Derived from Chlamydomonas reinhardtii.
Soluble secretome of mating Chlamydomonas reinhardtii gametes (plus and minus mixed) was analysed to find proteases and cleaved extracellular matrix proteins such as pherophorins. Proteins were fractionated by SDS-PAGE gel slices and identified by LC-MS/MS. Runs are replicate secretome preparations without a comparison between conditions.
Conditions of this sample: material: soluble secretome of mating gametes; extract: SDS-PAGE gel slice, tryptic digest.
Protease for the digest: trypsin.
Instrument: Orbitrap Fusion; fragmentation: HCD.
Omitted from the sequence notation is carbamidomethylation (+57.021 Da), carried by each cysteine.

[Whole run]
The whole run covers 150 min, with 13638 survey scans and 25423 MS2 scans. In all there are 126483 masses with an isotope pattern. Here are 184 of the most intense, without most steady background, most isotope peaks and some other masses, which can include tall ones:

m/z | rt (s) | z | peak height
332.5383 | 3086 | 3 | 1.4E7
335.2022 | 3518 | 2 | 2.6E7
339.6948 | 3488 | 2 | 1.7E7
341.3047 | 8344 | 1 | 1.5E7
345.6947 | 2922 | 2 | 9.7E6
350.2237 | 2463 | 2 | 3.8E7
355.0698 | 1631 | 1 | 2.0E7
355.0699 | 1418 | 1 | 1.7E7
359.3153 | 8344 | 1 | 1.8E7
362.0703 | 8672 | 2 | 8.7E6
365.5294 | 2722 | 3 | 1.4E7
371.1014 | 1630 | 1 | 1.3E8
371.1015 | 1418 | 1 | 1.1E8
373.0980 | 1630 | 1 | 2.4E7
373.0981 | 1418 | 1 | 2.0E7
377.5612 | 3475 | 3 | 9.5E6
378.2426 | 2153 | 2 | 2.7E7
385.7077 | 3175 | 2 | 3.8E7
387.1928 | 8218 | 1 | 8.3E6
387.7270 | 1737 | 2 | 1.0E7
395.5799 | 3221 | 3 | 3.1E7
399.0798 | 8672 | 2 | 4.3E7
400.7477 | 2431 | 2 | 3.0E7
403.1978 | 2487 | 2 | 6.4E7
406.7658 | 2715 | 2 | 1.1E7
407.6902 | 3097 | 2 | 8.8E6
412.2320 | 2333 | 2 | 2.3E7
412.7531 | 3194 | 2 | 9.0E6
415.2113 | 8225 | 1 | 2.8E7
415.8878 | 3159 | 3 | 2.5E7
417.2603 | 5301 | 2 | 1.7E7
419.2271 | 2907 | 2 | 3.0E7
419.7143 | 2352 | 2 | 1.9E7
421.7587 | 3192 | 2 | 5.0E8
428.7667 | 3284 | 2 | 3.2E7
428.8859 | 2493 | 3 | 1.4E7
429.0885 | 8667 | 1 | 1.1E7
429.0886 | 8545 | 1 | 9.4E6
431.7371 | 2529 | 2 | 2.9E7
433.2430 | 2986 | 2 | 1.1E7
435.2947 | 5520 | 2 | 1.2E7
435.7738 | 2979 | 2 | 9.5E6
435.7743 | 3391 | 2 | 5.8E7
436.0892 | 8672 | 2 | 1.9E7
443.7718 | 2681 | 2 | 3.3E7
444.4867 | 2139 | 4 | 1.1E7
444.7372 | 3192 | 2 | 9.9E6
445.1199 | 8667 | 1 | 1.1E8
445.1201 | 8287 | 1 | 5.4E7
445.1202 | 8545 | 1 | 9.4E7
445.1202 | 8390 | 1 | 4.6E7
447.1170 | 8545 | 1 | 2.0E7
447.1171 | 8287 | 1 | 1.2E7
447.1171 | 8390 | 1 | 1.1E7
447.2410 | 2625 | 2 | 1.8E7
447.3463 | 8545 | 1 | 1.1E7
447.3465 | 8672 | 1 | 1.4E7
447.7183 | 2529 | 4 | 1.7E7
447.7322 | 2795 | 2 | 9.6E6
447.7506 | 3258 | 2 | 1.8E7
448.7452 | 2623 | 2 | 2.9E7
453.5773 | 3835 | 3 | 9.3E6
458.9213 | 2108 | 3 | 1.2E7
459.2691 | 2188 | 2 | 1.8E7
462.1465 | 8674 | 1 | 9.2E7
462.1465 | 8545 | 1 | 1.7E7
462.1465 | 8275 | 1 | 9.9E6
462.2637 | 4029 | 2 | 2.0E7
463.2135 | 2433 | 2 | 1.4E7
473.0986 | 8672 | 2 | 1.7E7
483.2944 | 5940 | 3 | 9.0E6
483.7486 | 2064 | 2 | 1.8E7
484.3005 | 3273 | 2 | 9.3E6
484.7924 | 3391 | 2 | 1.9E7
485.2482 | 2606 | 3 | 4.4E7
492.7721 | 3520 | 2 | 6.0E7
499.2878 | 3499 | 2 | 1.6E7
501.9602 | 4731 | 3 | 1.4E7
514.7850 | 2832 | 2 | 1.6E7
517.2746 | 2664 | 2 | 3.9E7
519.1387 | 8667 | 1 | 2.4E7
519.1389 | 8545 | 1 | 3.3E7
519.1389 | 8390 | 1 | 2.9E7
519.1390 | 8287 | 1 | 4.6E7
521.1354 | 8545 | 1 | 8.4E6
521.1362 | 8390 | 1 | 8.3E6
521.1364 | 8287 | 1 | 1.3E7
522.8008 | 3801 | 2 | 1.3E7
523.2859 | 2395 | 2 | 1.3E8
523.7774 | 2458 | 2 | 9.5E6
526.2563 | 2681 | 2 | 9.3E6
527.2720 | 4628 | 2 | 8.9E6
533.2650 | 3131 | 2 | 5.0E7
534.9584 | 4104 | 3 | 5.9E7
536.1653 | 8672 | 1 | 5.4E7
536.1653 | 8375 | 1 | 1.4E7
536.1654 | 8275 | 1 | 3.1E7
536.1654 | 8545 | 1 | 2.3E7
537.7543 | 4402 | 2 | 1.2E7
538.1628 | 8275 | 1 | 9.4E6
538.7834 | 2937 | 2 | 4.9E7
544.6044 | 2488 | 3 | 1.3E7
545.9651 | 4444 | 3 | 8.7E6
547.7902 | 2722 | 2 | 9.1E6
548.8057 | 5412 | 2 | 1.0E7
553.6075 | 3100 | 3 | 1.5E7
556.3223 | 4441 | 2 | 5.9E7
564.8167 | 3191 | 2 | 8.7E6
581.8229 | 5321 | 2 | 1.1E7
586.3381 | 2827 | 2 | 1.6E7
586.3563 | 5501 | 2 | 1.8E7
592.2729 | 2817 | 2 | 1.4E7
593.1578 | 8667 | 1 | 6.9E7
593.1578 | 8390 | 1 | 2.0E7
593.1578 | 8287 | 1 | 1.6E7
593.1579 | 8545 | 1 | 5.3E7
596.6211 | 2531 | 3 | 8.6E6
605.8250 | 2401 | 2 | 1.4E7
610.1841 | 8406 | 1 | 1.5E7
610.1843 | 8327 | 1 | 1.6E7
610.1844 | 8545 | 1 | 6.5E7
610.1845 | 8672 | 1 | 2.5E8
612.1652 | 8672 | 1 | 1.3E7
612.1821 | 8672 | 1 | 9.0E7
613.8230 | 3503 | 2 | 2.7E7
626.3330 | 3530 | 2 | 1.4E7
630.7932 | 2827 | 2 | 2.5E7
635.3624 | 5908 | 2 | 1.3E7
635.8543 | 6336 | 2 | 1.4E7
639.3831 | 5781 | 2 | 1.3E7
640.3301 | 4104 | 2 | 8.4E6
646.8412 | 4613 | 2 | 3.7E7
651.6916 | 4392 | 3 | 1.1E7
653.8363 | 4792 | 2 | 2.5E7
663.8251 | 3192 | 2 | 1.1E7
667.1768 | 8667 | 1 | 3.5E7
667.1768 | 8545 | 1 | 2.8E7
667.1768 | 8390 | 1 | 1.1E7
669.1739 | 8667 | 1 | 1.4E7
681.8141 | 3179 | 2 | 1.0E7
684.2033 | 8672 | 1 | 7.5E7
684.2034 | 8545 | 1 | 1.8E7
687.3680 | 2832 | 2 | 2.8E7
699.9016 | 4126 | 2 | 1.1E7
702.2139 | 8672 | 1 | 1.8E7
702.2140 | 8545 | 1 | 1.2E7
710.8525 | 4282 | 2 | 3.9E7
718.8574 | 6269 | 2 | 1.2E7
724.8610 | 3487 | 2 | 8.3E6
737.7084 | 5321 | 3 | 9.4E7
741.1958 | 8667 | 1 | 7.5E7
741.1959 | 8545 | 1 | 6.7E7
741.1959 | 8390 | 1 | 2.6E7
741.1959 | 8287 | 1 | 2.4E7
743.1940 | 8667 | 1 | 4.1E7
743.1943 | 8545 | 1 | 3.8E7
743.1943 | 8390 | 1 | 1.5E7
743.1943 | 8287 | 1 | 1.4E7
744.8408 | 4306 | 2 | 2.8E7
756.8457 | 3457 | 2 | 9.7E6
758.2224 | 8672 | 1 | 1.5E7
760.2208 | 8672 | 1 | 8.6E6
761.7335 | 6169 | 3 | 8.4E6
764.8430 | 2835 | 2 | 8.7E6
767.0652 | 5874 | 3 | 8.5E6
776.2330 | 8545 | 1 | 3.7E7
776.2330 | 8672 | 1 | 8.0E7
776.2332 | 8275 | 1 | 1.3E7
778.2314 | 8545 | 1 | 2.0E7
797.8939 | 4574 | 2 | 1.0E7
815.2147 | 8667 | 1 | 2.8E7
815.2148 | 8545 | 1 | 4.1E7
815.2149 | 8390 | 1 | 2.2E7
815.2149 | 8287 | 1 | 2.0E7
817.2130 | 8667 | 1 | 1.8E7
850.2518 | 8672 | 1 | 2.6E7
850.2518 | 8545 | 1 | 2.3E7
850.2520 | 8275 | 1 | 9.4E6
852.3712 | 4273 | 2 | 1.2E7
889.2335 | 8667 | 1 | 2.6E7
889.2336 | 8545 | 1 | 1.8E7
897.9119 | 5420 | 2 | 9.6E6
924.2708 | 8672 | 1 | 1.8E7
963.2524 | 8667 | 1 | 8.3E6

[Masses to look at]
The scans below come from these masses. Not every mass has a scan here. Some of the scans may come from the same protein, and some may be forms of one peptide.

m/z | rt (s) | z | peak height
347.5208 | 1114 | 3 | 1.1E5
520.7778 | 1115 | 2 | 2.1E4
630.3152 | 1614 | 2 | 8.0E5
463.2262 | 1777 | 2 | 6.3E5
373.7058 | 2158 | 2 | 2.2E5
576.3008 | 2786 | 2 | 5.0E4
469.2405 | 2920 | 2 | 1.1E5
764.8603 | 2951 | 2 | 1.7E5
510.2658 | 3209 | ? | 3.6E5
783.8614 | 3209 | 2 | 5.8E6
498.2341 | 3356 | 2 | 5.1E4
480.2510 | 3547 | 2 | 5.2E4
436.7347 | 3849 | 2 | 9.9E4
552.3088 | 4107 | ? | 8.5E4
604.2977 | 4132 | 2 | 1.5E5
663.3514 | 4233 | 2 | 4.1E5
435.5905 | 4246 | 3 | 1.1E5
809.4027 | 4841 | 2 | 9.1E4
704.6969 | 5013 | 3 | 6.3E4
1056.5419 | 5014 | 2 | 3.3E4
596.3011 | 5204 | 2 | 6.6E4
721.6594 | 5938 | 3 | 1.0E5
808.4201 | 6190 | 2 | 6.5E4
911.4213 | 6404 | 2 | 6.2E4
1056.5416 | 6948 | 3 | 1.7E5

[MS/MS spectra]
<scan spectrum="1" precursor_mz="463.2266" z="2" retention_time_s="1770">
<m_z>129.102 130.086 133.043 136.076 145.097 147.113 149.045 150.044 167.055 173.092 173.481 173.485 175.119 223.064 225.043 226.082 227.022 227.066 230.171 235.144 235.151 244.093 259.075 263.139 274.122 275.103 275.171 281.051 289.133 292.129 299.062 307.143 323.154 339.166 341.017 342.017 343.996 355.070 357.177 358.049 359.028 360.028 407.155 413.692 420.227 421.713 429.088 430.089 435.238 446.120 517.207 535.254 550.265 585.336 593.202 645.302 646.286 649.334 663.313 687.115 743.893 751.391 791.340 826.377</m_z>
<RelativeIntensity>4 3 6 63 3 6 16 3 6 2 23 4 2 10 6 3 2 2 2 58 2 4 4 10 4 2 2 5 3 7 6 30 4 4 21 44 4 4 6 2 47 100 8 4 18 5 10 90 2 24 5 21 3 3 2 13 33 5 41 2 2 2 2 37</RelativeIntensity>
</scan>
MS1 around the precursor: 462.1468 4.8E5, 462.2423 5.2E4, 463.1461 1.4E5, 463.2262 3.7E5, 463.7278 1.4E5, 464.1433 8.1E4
Proposed sequence: VYQDLCK
Estimated probability: 0.99
Alternatives: none close
Identified fragments: 129.102 -> y1-18 | 130.086 -> y1-17 | 133.043 -> Imm-C(cam) | 136.076 -> Imm-Y | 147.113 -> y1 | 235.144 -> a2 | 263.139 -> b2 | 289.133 -> y2-18 | 307.143 -> y2 | 323.154 -> y5-18^2 | 357.177 -> internal-QDL | 407.155 -> internal-YQD | 413.692 -> y6^2 | 420.227 -> y3 | 517.207 -> internal-QDLC | 535.254 -> y4 | 645.302 -> y5-18 | 646.286 -> y5-17 | 663.313 -> y5 | 826.377 -> y6

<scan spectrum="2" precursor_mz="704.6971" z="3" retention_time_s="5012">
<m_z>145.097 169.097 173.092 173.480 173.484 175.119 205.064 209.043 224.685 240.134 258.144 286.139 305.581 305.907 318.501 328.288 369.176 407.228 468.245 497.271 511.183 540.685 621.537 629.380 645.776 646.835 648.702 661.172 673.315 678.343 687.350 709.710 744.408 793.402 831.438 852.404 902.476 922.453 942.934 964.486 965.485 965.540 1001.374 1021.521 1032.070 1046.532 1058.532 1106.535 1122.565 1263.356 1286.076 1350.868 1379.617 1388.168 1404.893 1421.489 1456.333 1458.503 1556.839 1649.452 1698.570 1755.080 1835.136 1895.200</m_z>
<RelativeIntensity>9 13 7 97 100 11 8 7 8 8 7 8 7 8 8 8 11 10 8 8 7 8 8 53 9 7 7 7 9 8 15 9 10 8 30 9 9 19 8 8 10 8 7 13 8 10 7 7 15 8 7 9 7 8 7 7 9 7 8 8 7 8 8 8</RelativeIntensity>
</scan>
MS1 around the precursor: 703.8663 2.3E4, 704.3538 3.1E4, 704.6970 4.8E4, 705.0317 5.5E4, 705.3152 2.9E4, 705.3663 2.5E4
Proposed sequence: TAAPAVASAPAASGSASDPLMLR
Estimated probability: 0.90
Alternatives: none close
Identified fragments: 145.097 -> a2 | 173.092 -> b2 | 175.119 -> y1 | 629.380 -> y5 | 744.408 -> y6 | 831.438 -> y7 | 902.476 -> y8 | 1046.532 -> y10

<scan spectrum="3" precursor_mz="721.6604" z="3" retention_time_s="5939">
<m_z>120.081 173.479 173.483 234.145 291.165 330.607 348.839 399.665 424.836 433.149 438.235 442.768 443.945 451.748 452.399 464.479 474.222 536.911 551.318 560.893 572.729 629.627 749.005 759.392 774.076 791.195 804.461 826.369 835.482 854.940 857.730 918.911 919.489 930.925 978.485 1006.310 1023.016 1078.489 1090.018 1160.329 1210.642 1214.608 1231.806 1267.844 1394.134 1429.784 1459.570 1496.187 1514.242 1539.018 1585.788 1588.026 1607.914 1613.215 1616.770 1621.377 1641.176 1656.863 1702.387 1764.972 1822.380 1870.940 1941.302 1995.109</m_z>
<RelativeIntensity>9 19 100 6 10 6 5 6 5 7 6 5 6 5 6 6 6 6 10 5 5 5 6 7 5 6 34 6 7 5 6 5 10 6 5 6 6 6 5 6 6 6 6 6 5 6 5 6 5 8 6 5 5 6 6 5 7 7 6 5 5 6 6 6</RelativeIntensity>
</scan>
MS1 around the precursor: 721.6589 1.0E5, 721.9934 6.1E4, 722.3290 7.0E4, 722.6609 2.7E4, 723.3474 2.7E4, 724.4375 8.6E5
Proposed sequence: CGTNFAFQGNM[+15.9949]DPGVLFGSK
Estimated probability: 0.90
Alternatives: none close
Identified fragments: 120.081 -> Imm-F | 234.145 -> y2 | 291.165 -> y3 | 433.149 -> b4 | 438.235 -> y4 | 551.318 -> y5 | 804.461 -> y8 | 919.489 -> y9

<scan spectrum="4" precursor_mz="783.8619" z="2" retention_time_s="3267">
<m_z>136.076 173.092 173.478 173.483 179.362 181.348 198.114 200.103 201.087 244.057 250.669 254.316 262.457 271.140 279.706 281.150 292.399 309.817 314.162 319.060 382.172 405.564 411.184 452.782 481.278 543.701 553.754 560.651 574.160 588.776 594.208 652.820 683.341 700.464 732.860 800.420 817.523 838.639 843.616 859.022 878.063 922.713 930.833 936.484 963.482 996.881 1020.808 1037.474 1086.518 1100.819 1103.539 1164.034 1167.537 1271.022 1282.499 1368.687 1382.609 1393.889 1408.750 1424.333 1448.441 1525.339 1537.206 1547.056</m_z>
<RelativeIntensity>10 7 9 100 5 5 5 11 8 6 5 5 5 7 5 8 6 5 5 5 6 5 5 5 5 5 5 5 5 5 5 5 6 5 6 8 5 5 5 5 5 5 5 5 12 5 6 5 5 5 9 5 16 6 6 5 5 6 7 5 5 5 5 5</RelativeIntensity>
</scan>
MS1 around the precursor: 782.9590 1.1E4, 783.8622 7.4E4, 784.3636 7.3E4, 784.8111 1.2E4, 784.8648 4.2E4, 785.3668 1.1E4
Proposed sequence: not identified

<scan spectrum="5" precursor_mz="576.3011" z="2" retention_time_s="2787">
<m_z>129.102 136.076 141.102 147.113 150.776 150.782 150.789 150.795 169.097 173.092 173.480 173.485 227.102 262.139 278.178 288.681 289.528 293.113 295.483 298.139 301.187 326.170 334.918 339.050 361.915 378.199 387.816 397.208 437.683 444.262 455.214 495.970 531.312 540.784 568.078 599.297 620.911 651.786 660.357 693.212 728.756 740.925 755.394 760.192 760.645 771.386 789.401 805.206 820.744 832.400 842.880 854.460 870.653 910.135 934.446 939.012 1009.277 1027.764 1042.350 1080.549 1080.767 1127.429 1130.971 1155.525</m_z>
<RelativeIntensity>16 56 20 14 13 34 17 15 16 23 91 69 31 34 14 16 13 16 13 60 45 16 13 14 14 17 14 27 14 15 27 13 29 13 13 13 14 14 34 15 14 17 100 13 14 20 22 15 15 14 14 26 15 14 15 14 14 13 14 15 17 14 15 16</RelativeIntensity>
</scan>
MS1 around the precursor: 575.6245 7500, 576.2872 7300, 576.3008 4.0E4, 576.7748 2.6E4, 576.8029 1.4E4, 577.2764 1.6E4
Proposed sequence: APEVPVEEPGK
Estimated probability: 0.99
Alternatives: none close
Identified fragments: 129.102 -> y1-18 | 141.102 -> a2 | 147.113 -> y1 | 169.097 -> b2 | 298.139 -> b3 | 301.187 -> y3 | 326.170 -> internal-PEV | 378.199 -> y7^2 | 397.208 -> b4 | 455.214 -> internal-PVEE | 540.784 -> y10^2 | 755.394 -> y7 | 854.460 -> y8 | 1080.549 -> y10

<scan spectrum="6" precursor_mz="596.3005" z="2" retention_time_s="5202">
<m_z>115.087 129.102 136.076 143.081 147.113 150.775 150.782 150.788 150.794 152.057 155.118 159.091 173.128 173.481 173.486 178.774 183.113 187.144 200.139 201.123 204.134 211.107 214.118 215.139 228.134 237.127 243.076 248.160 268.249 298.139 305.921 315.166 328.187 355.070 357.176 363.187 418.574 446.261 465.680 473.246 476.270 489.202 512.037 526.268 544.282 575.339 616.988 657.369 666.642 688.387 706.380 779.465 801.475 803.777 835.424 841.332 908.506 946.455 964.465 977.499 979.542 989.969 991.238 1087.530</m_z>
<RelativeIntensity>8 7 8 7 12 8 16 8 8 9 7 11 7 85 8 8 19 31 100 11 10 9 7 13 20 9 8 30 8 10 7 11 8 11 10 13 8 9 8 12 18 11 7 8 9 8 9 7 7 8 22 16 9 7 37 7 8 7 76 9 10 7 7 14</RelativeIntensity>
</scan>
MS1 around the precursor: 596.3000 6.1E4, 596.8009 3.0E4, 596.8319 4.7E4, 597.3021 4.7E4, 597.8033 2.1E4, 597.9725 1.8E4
Proposed sequence: NLEEMVLDTK
Estimated probability: 0.99
Alternatives: none close
Identified fragments: 129.102 -> y1-18 | 147.113 -> y1 | 200.139 -> a2 | 211.107 -> b2-17 | 228.134 -> b2 | 248.160 -> y2 | 328.187 -> internal-VLD | 357.176 -> b3 | 363.187 -> y3 | 476.270 -> y4 | 489.202 -> internal-EEMV | 575.339 -> y5 | 706.380 -> y6 | 835.424 -> y7 | 946.455 -> y8-18 | 964.465 -> y8

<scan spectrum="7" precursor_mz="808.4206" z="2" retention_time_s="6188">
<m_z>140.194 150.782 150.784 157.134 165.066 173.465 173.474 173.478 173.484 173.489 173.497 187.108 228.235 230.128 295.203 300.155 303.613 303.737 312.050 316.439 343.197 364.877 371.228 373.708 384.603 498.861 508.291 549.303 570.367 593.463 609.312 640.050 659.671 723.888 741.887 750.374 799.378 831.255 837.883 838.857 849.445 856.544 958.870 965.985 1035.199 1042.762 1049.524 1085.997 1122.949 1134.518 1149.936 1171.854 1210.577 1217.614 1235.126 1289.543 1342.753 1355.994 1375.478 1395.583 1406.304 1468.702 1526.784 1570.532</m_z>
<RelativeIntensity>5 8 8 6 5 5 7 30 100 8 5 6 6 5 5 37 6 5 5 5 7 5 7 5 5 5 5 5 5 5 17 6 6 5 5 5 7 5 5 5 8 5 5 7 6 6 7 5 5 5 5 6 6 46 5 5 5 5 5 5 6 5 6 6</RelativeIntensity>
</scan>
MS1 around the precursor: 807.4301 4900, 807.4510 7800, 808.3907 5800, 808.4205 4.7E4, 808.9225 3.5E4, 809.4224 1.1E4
Proposed sequence: ALDVPAAEVVFVDDR
Estimated probability: 0.90
Alternatives: none close
Identified fragments: 157.134 -> a2 | 300.155 -> b3 | 549.303 -> b6-18 | 609.312 -> y11^2 | 750.374 -> y6 | 849.445 -> y7 | 1049.524 -> y9 | 1217.614 -> y11 | 1526.784 -> y14-18

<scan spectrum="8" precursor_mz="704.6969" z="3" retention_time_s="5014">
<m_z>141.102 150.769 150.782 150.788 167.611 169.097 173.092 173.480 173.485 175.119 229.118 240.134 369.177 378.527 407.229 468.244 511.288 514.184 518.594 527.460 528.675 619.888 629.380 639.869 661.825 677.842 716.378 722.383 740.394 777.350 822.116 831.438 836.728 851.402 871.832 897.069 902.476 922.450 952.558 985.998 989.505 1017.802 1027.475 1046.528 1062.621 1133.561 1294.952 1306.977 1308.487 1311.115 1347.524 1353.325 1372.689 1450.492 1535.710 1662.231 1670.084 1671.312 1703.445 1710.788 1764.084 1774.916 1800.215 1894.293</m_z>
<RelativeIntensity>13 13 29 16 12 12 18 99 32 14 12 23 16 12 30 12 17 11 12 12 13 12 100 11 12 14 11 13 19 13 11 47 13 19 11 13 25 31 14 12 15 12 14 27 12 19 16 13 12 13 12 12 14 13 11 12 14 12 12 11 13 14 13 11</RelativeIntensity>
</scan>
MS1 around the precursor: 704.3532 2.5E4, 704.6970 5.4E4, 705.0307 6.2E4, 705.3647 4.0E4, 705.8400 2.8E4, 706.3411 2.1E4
The same precursor as scan 2 and at about the same time. The peaks in common include that scan's b2, y1, y5, y7, y8 and y10.
Proposed sequence: TAAPAVASAPAASGSASDPLMLR
Estimated probability: 0.90
Alternatives: none close
Identified fragments: 173.092 -> b2 | 175.119 -> y1 | 240.134 -> internal-AAP | 511.288 -> b6 | 629.380 -> y5 | 677.842 -> y14-18^2 | 722.383 -> b9-18 | 740.394 -> b9 | 831.438 -> y7 | 902.476 -> y8 | 989.505 -> y9 | 1046.528 -> y10 | 1133.561 -> y11 | 1372.689 -> y14

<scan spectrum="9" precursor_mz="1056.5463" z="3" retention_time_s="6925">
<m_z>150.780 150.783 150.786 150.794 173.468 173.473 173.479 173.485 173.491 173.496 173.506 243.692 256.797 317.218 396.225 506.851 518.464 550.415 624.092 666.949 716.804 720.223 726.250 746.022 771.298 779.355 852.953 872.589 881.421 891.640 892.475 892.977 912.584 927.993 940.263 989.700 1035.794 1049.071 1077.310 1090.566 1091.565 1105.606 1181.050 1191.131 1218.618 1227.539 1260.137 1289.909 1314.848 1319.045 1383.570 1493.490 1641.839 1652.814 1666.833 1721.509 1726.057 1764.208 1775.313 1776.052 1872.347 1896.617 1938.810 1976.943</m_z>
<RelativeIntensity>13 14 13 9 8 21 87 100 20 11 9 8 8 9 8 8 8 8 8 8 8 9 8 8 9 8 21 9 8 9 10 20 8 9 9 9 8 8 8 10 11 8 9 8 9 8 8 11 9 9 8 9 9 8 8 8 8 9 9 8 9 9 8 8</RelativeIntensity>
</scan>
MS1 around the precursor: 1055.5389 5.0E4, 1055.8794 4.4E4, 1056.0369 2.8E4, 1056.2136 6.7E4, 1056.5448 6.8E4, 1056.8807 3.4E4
Proposed sequence: no confident match

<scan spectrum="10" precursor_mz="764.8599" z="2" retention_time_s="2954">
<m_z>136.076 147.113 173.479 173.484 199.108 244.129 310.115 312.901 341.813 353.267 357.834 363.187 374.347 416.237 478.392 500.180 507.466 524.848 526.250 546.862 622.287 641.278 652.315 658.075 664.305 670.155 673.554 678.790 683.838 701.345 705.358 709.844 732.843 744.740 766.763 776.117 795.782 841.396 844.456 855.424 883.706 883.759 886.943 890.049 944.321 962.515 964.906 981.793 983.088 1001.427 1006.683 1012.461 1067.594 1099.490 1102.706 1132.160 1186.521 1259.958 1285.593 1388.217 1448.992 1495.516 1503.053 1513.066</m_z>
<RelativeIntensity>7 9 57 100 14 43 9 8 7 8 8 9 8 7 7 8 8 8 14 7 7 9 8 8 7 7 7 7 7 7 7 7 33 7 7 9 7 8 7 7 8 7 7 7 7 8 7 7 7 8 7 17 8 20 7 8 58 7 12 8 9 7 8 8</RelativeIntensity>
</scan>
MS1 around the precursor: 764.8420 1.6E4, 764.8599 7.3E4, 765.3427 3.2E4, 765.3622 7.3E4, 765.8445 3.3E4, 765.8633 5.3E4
Proposed sequence: SGVVSSGNSLDYTDK
Estimated probability: 0.99
Alternatives: none close
Identified fragments: 136.076 -> Imm-Y | 147.113 -> y1 | 244.129 -> b3 | 363.187 -> y3 | 526.250 -> y4 | 641.278 -> y5 | 841.396 -> y7 | 1012.461 -> y9 | 1099.490 -> y10 | 1186.521 -> y11 | 1285.593 -> y12

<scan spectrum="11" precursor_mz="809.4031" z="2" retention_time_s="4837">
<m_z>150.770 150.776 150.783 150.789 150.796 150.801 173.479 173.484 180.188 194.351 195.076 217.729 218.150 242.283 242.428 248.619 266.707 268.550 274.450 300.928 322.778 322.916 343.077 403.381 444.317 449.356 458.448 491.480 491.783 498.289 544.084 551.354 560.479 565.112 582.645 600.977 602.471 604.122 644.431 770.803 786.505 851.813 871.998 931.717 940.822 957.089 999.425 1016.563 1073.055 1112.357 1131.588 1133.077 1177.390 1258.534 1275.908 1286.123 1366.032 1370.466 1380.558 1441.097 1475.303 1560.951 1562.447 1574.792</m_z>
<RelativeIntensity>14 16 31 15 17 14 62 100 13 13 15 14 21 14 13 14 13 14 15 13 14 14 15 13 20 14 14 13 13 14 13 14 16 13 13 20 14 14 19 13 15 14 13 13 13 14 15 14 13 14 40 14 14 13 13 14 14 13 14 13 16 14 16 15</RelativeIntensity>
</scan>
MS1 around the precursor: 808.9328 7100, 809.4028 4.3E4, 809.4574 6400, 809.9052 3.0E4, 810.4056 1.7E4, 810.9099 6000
Proposed sequence: ETAGQDDDAASLLLAK
Estimated probability: 0.90
Alternatives: none close
Identified fragments: 218.150 -> y2 | 444.317 -> y4 | 644.431 -> y6 | 786.505 -> y8 | 1016.563 -> y10 | 1131.588 -> y11

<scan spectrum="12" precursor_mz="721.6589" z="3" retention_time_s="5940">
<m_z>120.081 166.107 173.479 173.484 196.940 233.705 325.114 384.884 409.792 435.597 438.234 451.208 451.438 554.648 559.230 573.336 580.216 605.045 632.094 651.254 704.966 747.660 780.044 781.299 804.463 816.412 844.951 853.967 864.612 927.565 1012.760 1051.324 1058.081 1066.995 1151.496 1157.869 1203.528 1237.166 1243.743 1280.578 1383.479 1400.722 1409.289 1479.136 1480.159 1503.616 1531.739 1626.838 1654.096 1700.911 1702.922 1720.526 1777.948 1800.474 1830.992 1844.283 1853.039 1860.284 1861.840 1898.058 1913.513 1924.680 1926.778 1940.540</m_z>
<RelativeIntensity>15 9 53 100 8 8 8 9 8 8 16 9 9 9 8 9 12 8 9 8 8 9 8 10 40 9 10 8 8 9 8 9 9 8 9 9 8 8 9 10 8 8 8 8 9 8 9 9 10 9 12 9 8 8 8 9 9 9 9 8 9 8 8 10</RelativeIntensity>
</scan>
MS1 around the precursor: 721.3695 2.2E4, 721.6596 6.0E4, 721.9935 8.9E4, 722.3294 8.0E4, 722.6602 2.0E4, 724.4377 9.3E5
Proposed sequence: CGTNFAFQGNM[+15.9949]DPGVLFGSK
Estimated probability: 0.60
Alternatives: none close
Identified fragments: 120.081 -> Imm-F | 438.234 -> y4 | 580.216 -> b5 | 651.254 -> b6 | 781.299 -> b7-17 | 804.463 -> y8

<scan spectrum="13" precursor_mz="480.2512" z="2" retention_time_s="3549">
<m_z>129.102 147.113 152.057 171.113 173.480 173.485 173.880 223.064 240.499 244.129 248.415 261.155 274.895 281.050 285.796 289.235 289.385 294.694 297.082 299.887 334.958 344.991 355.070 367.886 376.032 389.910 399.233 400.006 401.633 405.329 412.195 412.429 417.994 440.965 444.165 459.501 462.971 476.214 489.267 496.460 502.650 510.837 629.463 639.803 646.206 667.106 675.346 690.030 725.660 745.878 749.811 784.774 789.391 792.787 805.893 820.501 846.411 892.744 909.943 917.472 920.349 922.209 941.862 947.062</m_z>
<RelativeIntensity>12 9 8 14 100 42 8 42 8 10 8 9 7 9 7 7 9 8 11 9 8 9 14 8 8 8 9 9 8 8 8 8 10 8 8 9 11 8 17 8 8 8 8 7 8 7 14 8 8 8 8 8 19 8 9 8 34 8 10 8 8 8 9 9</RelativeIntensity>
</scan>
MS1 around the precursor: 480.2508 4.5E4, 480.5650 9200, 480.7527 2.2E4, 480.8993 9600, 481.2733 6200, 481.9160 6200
Proposed sequence: LGNWDINK
Estimated probability: 0.99
Alternatives: none close
Identified fragments: 129.102 -> y1-18 | 147.113 -> y1 | 171.113 -> b2 | 244.129 -> y2-17 | 261.155 -> y2 | 489.267 -> y4 | 675.346 -> y5 | 789.391 -> y6 | 846.411 -> y7

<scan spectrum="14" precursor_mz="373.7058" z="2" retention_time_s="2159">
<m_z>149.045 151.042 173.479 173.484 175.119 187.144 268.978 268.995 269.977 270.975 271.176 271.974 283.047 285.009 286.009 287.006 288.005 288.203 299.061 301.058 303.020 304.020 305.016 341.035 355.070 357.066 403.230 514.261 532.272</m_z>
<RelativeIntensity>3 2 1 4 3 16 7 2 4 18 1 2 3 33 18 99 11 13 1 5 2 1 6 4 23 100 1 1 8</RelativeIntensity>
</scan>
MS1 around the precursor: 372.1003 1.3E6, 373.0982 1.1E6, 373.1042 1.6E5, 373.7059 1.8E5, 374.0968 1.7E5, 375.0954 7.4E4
Proposed sequence: TLANAEK
Estimated probability: 0.60
Alternatives: none close
Identified fragments: 187.144 -> a2 | 514.261 -> y5-18 | 532.272 -> y5

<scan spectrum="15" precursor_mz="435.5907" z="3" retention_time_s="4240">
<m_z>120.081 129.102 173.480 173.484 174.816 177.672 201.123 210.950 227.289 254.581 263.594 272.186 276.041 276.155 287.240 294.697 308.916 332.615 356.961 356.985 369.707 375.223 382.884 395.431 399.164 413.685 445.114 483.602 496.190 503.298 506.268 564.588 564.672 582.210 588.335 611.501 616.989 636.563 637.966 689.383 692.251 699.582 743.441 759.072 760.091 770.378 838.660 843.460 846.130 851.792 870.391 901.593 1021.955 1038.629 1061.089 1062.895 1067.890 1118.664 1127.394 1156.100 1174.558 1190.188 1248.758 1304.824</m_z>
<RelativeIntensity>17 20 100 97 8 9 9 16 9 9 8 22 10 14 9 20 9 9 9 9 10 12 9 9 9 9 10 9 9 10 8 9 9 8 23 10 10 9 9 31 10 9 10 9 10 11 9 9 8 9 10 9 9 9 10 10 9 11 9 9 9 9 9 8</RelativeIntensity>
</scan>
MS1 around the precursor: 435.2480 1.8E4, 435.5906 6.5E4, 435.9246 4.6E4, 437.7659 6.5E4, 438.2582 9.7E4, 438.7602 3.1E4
Proposed sequence: LKNFLTGGVVEK
Estimated probability: 0.90
Alternatives: none close
Identified fragments: 120.081 -> Imm-F | 129.102 -> y1-18 | 276.155 -> y2 | 375.223 -> y3 | 503.298 -> b4 | 588.335 -> y6 | 689.383 -> y7

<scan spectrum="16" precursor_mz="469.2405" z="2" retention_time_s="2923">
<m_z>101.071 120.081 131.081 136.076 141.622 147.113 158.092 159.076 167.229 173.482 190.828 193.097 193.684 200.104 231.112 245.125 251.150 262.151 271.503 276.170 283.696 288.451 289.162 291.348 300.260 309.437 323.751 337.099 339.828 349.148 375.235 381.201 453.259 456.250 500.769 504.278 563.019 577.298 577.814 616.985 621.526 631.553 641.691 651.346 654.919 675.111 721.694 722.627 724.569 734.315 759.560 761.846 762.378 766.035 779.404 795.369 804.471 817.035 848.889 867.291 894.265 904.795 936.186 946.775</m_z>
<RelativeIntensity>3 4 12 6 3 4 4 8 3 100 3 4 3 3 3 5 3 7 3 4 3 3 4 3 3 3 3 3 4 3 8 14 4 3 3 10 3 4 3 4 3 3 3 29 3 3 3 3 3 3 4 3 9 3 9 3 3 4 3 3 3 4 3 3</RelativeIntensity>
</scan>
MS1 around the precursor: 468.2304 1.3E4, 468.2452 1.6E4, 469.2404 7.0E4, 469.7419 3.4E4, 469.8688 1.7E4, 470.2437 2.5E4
Proposed sequence: SAQFELSR
Estimated probability: 0.99
Alternatives: none close
Identified fragments: 101.071 -> Imm-Q | 120.081 -> Imm-F | 131.081 -> a2 | 158.092 -> y1-17 | 159.076 -> b2 | 245.125 -> y2-17 | 262.151 -> y2 | 375.235 -> y3 | 381.201 -> y6-18^2 | 504.278 -> y4 | 651.346 -> y5 | 762.378 -> y6-17 | 779.404 -> y6

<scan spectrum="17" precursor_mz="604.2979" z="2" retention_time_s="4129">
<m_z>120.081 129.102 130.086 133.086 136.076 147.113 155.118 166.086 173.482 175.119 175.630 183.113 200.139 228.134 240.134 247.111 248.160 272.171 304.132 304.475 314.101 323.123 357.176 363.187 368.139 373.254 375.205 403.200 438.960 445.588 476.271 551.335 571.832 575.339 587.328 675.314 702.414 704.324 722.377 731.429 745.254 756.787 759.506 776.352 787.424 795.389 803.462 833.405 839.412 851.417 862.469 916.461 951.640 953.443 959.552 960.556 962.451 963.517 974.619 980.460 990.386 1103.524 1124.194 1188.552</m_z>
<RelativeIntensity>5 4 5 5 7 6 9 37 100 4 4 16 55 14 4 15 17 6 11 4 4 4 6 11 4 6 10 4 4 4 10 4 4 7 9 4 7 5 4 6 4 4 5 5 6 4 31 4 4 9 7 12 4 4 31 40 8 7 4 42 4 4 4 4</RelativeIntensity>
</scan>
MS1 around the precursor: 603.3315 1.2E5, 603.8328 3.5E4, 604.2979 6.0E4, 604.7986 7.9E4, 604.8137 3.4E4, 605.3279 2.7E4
Compared with scan 6, this peptide measures about 15.99 Da heavier. Shared peaks include that scan's b2, b3, y1, y2, y3, y4 and y5. Shifted by that mass: scan 6's y6 to 722.377, y7 to 851.417, y8 to 980.460.
Proposed sequence: NLEEM[+15.9949]VLDTK
Estimated probability: 0.99
Alternatives: none close
Identified fragments: 129.102 -> y1-18 | 130.086 -> y1-17 | 147.113 -> y1 | 200.139 -> a2 | 228.134 -> b2 | 248.160 -> y2 | 357.176 -> b3 | 363.187 -> y3 | 476.271 -> y4 | 575.339 -> y5 | 722.377 -> y6 | 833.405 -> y7-18 | 851.417 -> y7 | 916.461 -> y8-64 | 962.451 -> y8-18 | 980.460 -> y8
Looks chimeric with: VM[+15.9949]GVTTLDVVR (2+, m/z 603.33): 175.119 -> y1 | 247.111 -> b2 | 304.132 -> b3 | 373.254 -> y3 | 403.200 -> b4 | 702.414 -> y6 | 803.462 -> y7 | 959.552 -> y9

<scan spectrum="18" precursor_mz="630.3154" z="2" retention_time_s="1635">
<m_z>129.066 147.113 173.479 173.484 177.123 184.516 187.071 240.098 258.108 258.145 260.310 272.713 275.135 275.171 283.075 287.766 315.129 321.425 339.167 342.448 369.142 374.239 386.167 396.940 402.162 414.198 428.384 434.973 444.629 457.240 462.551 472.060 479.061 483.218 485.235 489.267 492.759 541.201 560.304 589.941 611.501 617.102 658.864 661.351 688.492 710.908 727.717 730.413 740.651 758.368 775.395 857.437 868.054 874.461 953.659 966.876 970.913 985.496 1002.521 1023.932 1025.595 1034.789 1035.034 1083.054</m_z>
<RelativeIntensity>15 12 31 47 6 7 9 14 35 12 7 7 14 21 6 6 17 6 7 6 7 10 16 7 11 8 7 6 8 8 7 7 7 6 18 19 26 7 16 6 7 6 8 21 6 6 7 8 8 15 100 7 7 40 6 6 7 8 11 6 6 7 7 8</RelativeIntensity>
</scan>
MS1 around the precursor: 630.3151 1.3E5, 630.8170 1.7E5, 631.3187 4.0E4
Proposed sequence: AGEQVNTADVQK
Estimated probability: 0.99
Alternatives: none close
Identified fragments: 129.066 -> b2 | 147.113 -> y1 | 187.071 -> internal-GE | 240.098 -> b3-18 | 258.108 -> b3 | 258.145 -> y2-17 | 275.171 -> y2 | 315.129 -> internal-GEQ | 369.142 -> b4-17 | 374.239 -> y3 | 386.167 -> b4 | 402.162 -> internal-NTAD | 414.198 -> internal-GEQV | 457.240 -> a5 | 485.235 -> b5 | 489.267 -> y4 | 492.759 -> y9-18^2 | 560.304 -> y5 | 661.351 -> y6 | 758.368 -> y7-17 | 775.395 -> y7 | 857.437 -> y8-17 | 874.461 -> y8 | 985.496 -> y9-17 | 1002.521 -> y9

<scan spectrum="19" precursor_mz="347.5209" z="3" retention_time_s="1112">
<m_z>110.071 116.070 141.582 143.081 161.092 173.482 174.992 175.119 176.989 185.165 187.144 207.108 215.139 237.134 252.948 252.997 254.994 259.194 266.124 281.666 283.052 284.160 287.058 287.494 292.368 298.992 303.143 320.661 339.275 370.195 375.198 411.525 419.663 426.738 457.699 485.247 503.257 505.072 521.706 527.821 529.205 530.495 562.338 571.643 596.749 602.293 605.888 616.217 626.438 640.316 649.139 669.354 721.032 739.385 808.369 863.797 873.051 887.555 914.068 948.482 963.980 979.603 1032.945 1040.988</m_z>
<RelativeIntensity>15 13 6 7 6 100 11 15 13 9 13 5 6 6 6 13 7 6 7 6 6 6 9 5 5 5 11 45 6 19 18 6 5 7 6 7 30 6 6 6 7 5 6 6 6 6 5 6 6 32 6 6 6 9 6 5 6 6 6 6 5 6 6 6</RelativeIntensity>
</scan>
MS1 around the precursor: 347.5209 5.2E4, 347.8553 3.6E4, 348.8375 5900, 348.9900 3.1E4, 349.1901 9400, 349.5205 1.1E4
Proposed sequence: STLVHQAER
Estimated probability: 0.99
Alternatives: none close
Identified fragments: 110.071 -> Imm-H | 161.092 -> a2 | 175.119 -> y1 | 284.160 -> b3-18 | 320.661 -> y5^2 | 370.195 -> y6^2 | 375.198 -> y3 | 426.738 -> y7^2 | 485.247 -> y4-18 | 503.257 -> y4 | 640.316 -> y5 | 739.385 -> y6

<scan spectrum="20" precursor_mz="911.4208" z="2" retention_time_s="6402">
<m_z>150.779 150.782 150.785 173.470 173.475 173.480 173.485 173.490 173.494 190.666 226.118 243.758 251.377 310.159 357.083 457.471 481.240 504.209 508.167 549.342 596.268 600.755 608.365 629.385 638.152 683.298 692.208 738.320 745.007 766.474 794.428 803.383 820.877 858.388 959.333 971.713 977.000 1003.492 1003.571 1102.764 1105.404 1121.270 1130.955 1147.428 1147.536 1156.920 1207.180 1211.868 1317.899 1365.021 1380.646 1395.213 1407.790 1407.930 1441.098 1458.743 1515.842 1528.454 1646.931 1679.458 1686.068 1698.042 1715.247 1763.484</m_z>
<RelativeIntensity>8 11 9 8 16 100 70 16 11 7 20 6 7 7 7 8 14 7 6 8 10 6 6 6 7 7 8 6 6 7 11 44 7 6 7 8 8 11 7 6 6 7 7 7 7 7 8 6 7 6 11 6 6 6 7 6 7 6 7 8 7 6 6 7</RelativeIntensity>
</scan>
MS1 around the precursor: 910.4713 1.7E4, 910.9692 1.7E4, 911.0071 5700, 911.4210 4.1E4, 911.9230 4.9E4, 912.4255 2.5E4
Proposed sequence: SEPQYDVFFIDYGNK
Estimated probability: 0.90
Alternatives: none close
Identified fragments: 481.240 -> y4 | 596.268 -> y5 | 803.383 -> y13^2 | 1003.492 -> y8 | 1380.646 -> y11

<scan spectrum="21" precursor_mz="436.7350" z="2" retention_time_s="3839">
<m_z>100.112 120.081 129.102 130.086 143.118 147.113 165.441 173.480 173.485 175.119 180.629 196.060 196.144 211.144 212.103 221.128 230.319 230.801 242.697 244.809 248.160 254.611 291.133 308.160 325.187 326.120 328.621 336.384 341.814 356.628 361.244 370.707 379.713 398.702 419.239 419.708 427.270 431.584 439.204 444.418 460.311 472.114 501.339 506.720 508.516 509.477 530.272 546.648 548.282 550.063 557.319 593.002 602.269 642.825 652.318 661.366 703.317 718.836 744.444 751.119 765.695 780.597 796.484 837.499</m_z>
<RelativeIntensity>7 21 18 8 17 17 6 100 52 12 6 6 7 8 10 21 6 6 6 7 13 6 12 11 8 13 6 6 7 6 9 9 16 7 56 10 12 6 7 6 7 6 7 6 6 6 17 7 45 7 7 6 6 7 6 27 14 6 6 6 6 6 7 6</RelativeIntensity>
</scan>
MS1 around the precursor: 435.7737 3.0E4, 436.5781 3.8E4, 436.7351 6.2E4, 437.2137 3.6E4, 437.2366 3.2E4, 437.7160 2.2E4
Proposed sequence: NPLEPFR
Estimated probability: 0.99
Alternatives: none close
Identified fragments: 120.081 -> Imm-F | 175.119 -> y1 | 212.103 -> b2 | 308.160 -> b3-17 | 325.187 -> b3 | 370.707 -> y6-18^2 | 379.713 -> y6^2 | 419.239 -> y3 | 530.272 -> y4-18 | 548.282 -> y4 | 661.366 -> y5

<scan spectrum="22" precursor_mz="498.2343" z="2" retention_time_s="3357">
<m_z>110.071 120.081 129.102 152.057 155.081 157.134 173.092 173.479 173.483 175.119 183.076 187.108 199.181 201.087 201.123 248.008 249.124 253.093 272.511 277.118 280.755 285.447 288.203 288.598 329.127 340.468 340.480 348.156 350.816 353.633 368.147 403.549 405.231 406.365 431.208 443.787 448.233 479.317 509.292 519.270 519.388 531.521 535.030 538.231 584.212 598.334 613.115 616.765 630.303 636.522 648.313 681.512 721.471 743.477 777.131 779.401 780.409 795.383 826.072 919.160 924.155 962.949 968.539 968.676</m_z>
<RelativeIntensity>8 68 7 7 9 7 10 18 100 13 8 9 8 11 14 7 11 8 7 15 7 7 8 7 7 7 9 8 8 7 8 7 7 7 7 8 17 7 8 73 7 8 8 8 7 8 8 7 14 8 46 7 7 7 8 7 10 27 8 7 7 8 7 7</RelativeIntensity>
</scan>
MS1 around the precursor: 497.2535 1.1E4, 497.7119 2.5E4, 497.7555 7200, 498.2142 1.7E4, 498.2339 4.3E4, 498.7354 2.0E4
Proposed sequence: EAFEACLR
Estimated probability: 0.99
Alternatives: none close
Identified fragments: 120.081 -> Imm-F | 173.092 -> a2 | 175.119 -> y1 | 183.076 -> b2-18 | 201.087 -> b2 | 288.203 -> y2 | 348.156 -> b3 | 431.208 -> y3-17 | 448.233 -> y3 | 519.270 -> y4 | 630.303 -> y5-18 | 648.313 -> y5 | 795.383 -> y6

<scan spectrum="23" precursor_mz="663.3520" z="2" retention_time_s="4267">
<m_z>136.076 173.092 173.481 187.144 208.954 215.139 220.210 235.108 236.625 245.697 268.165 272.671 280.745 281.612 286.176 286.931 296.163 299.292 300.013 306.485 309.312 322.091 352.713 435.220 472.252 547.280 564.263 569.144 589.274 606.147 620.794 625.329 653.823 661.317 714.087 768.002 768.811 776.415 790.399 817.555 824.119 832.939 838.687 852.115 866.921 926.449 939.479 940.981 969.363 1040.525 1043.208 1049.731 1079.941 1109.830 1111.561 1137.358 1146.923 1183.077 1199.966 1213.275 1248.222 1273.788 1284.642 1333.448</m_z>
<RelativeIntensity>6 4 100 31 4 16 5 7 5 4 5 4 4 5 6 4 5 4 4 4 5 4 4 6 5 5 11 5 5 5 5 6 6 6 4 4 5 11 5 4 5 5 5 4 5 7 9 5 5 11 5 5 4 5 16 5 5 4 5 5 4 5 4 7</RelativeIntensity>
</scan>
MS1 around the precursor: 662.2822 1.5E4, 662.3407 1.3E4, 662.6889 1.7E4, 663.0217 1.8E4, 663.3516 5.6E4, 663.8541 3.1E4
Proposed sequence: TLATYIVEGGSSK
Estimated probability: 0.99
Alternatives: none close
Identified fragments: 136.076 -> Imm-Y | 187.144 -> a2 | 215.139 -> b2 | 268.165 -> b3-18 | 286.176 -> b3 | 435.220 -> y5 | 547.280 -> y11-18^2 | 564.263 -> y6 | 776.415 -> y8 | 939.479 -> y9 | 1040.525 -> y10 | 1111.561 -> y11

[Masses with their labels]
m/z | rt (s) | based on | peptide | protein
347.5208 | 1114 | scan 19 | STLVHQAER | Uncharacterized protein (A8JHB2)
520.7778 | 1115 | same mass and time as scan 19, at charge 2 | STLVHQAER | Uncharacterized protein (A8JHB2)
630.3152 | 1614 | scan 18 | AGEQVNTADVQK | Elongation factor P (A0A2K3CSJ6)
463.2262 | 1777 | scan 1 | VYQDLCK | Uroporphyrinogen decarboxylase (A8JC21)
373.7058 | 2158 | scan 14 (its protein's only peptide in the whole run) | TLANAEK (uncertain) | Putative gag-polyprotein (Q84UZ4), if the peptide is right (rests on one peptide)
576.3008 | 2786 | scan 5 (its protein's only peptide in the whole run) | APEVPVEEPGK | RSP4 (rests on one peptide)
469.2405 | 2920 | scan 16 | SAQFELSR | CBM20 domain-containing protein (A0A2K3DFZ3)
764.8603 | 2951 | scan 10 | SGVVSSGNSLDYTDK | Nucleoside phosphorylase domain-containing protein (A0A2K3DWH6)
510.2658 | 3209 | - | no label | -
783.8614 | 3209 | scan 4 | no label | -
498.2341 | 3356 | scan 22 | EAFEACLR | Haloacid dehalogenase-like hydrolase (A8HR96)
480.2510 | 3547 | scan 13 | LGNWDINK | CBM20 domain-containing protein (A0A2K3DFZ3)
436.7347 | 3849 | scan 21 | NPLEPFR | Tr-type G domain-containing protein (A0A2K3DPW5)
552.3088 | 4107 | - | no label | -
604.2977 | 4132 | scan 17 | NLEEM[+15.9949]VLDTK | RPL10A
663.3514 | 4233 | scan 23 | TLATYIVEGGSSK | Uroporphyrinogen decarboxylase (A8JC21)
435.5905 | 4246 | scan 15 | LKNFLTGGVVEK | Elongation factor P (A0A2K3CSJ6)
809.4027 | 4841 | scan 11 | ETAGQDDDAASLLLAK | Uncharacterized protein (A0A2K3D8G2)
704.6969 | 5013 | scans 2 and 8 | TAAPAVASAPAASGSASDPLMLR | Uroporphyrinogen decarboxylase (A8JC21)
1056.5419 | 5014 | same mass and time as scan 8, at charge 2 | TAAPAVASAPAASGSASDPLMLR | Uroporphyrinogen decarboxylase (A8JC21)
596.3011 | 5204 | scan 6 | NLEEMVLDTK | RPL10A
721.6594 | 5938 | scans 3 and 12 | CGTNFAFQGNM[+15.9949]DPGVLFGSK | Uroporphyrinogen decarboxylase (A8JC21)
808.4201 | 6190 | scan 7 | ALDVPAAEVVFVDDR | Haloacid dehalogenase-like hydrolase (A8HR96)
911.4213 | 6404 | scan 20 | SEPQYDVFFIDYGNK | Uncharacterized protein (A0A2K3D8G2)
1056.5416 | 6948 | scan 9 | no label | -

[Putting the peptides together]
- Scans 1, 2, 3, 8 and 23: 4 peptides of Uroporphyrinogen decarboxylase (CHLRE_11g467700v5, A8JC21). These scans cover residues 30-52, 76-82, 189-201 and 319-338 of its 390 residues. Scan 12 may belong here too.
- Scans 7 and 22: 2 peptides of Haloacid dehalogenase-like hydrolase (CHLRE_13g563200v5, A8HR96). These scans cover residues 150-172 of its 206 residues.
- Scans 11 and 20: 2 peptides of Uncharacterized protein (CHLRE_11g477850v5, A0A2K3D8G2). These scans cover residues 156-171 and 875-889 of its 1060 residues.
- Scans 13 and 16: 2 peptides of CBM20 domain-containing protein (CHLRE_09g415600v5, A0A2K3DFZ3). These scans cover residues 142-149 and 252-259 of its 443 residues.
- Scans 15 and 18: 2 peptides of Elongation factor P (CHLRE_16g691000v5, A0A2K3CSJ6). These scans cover residues 73-84 and 88-99 of its 216 residues.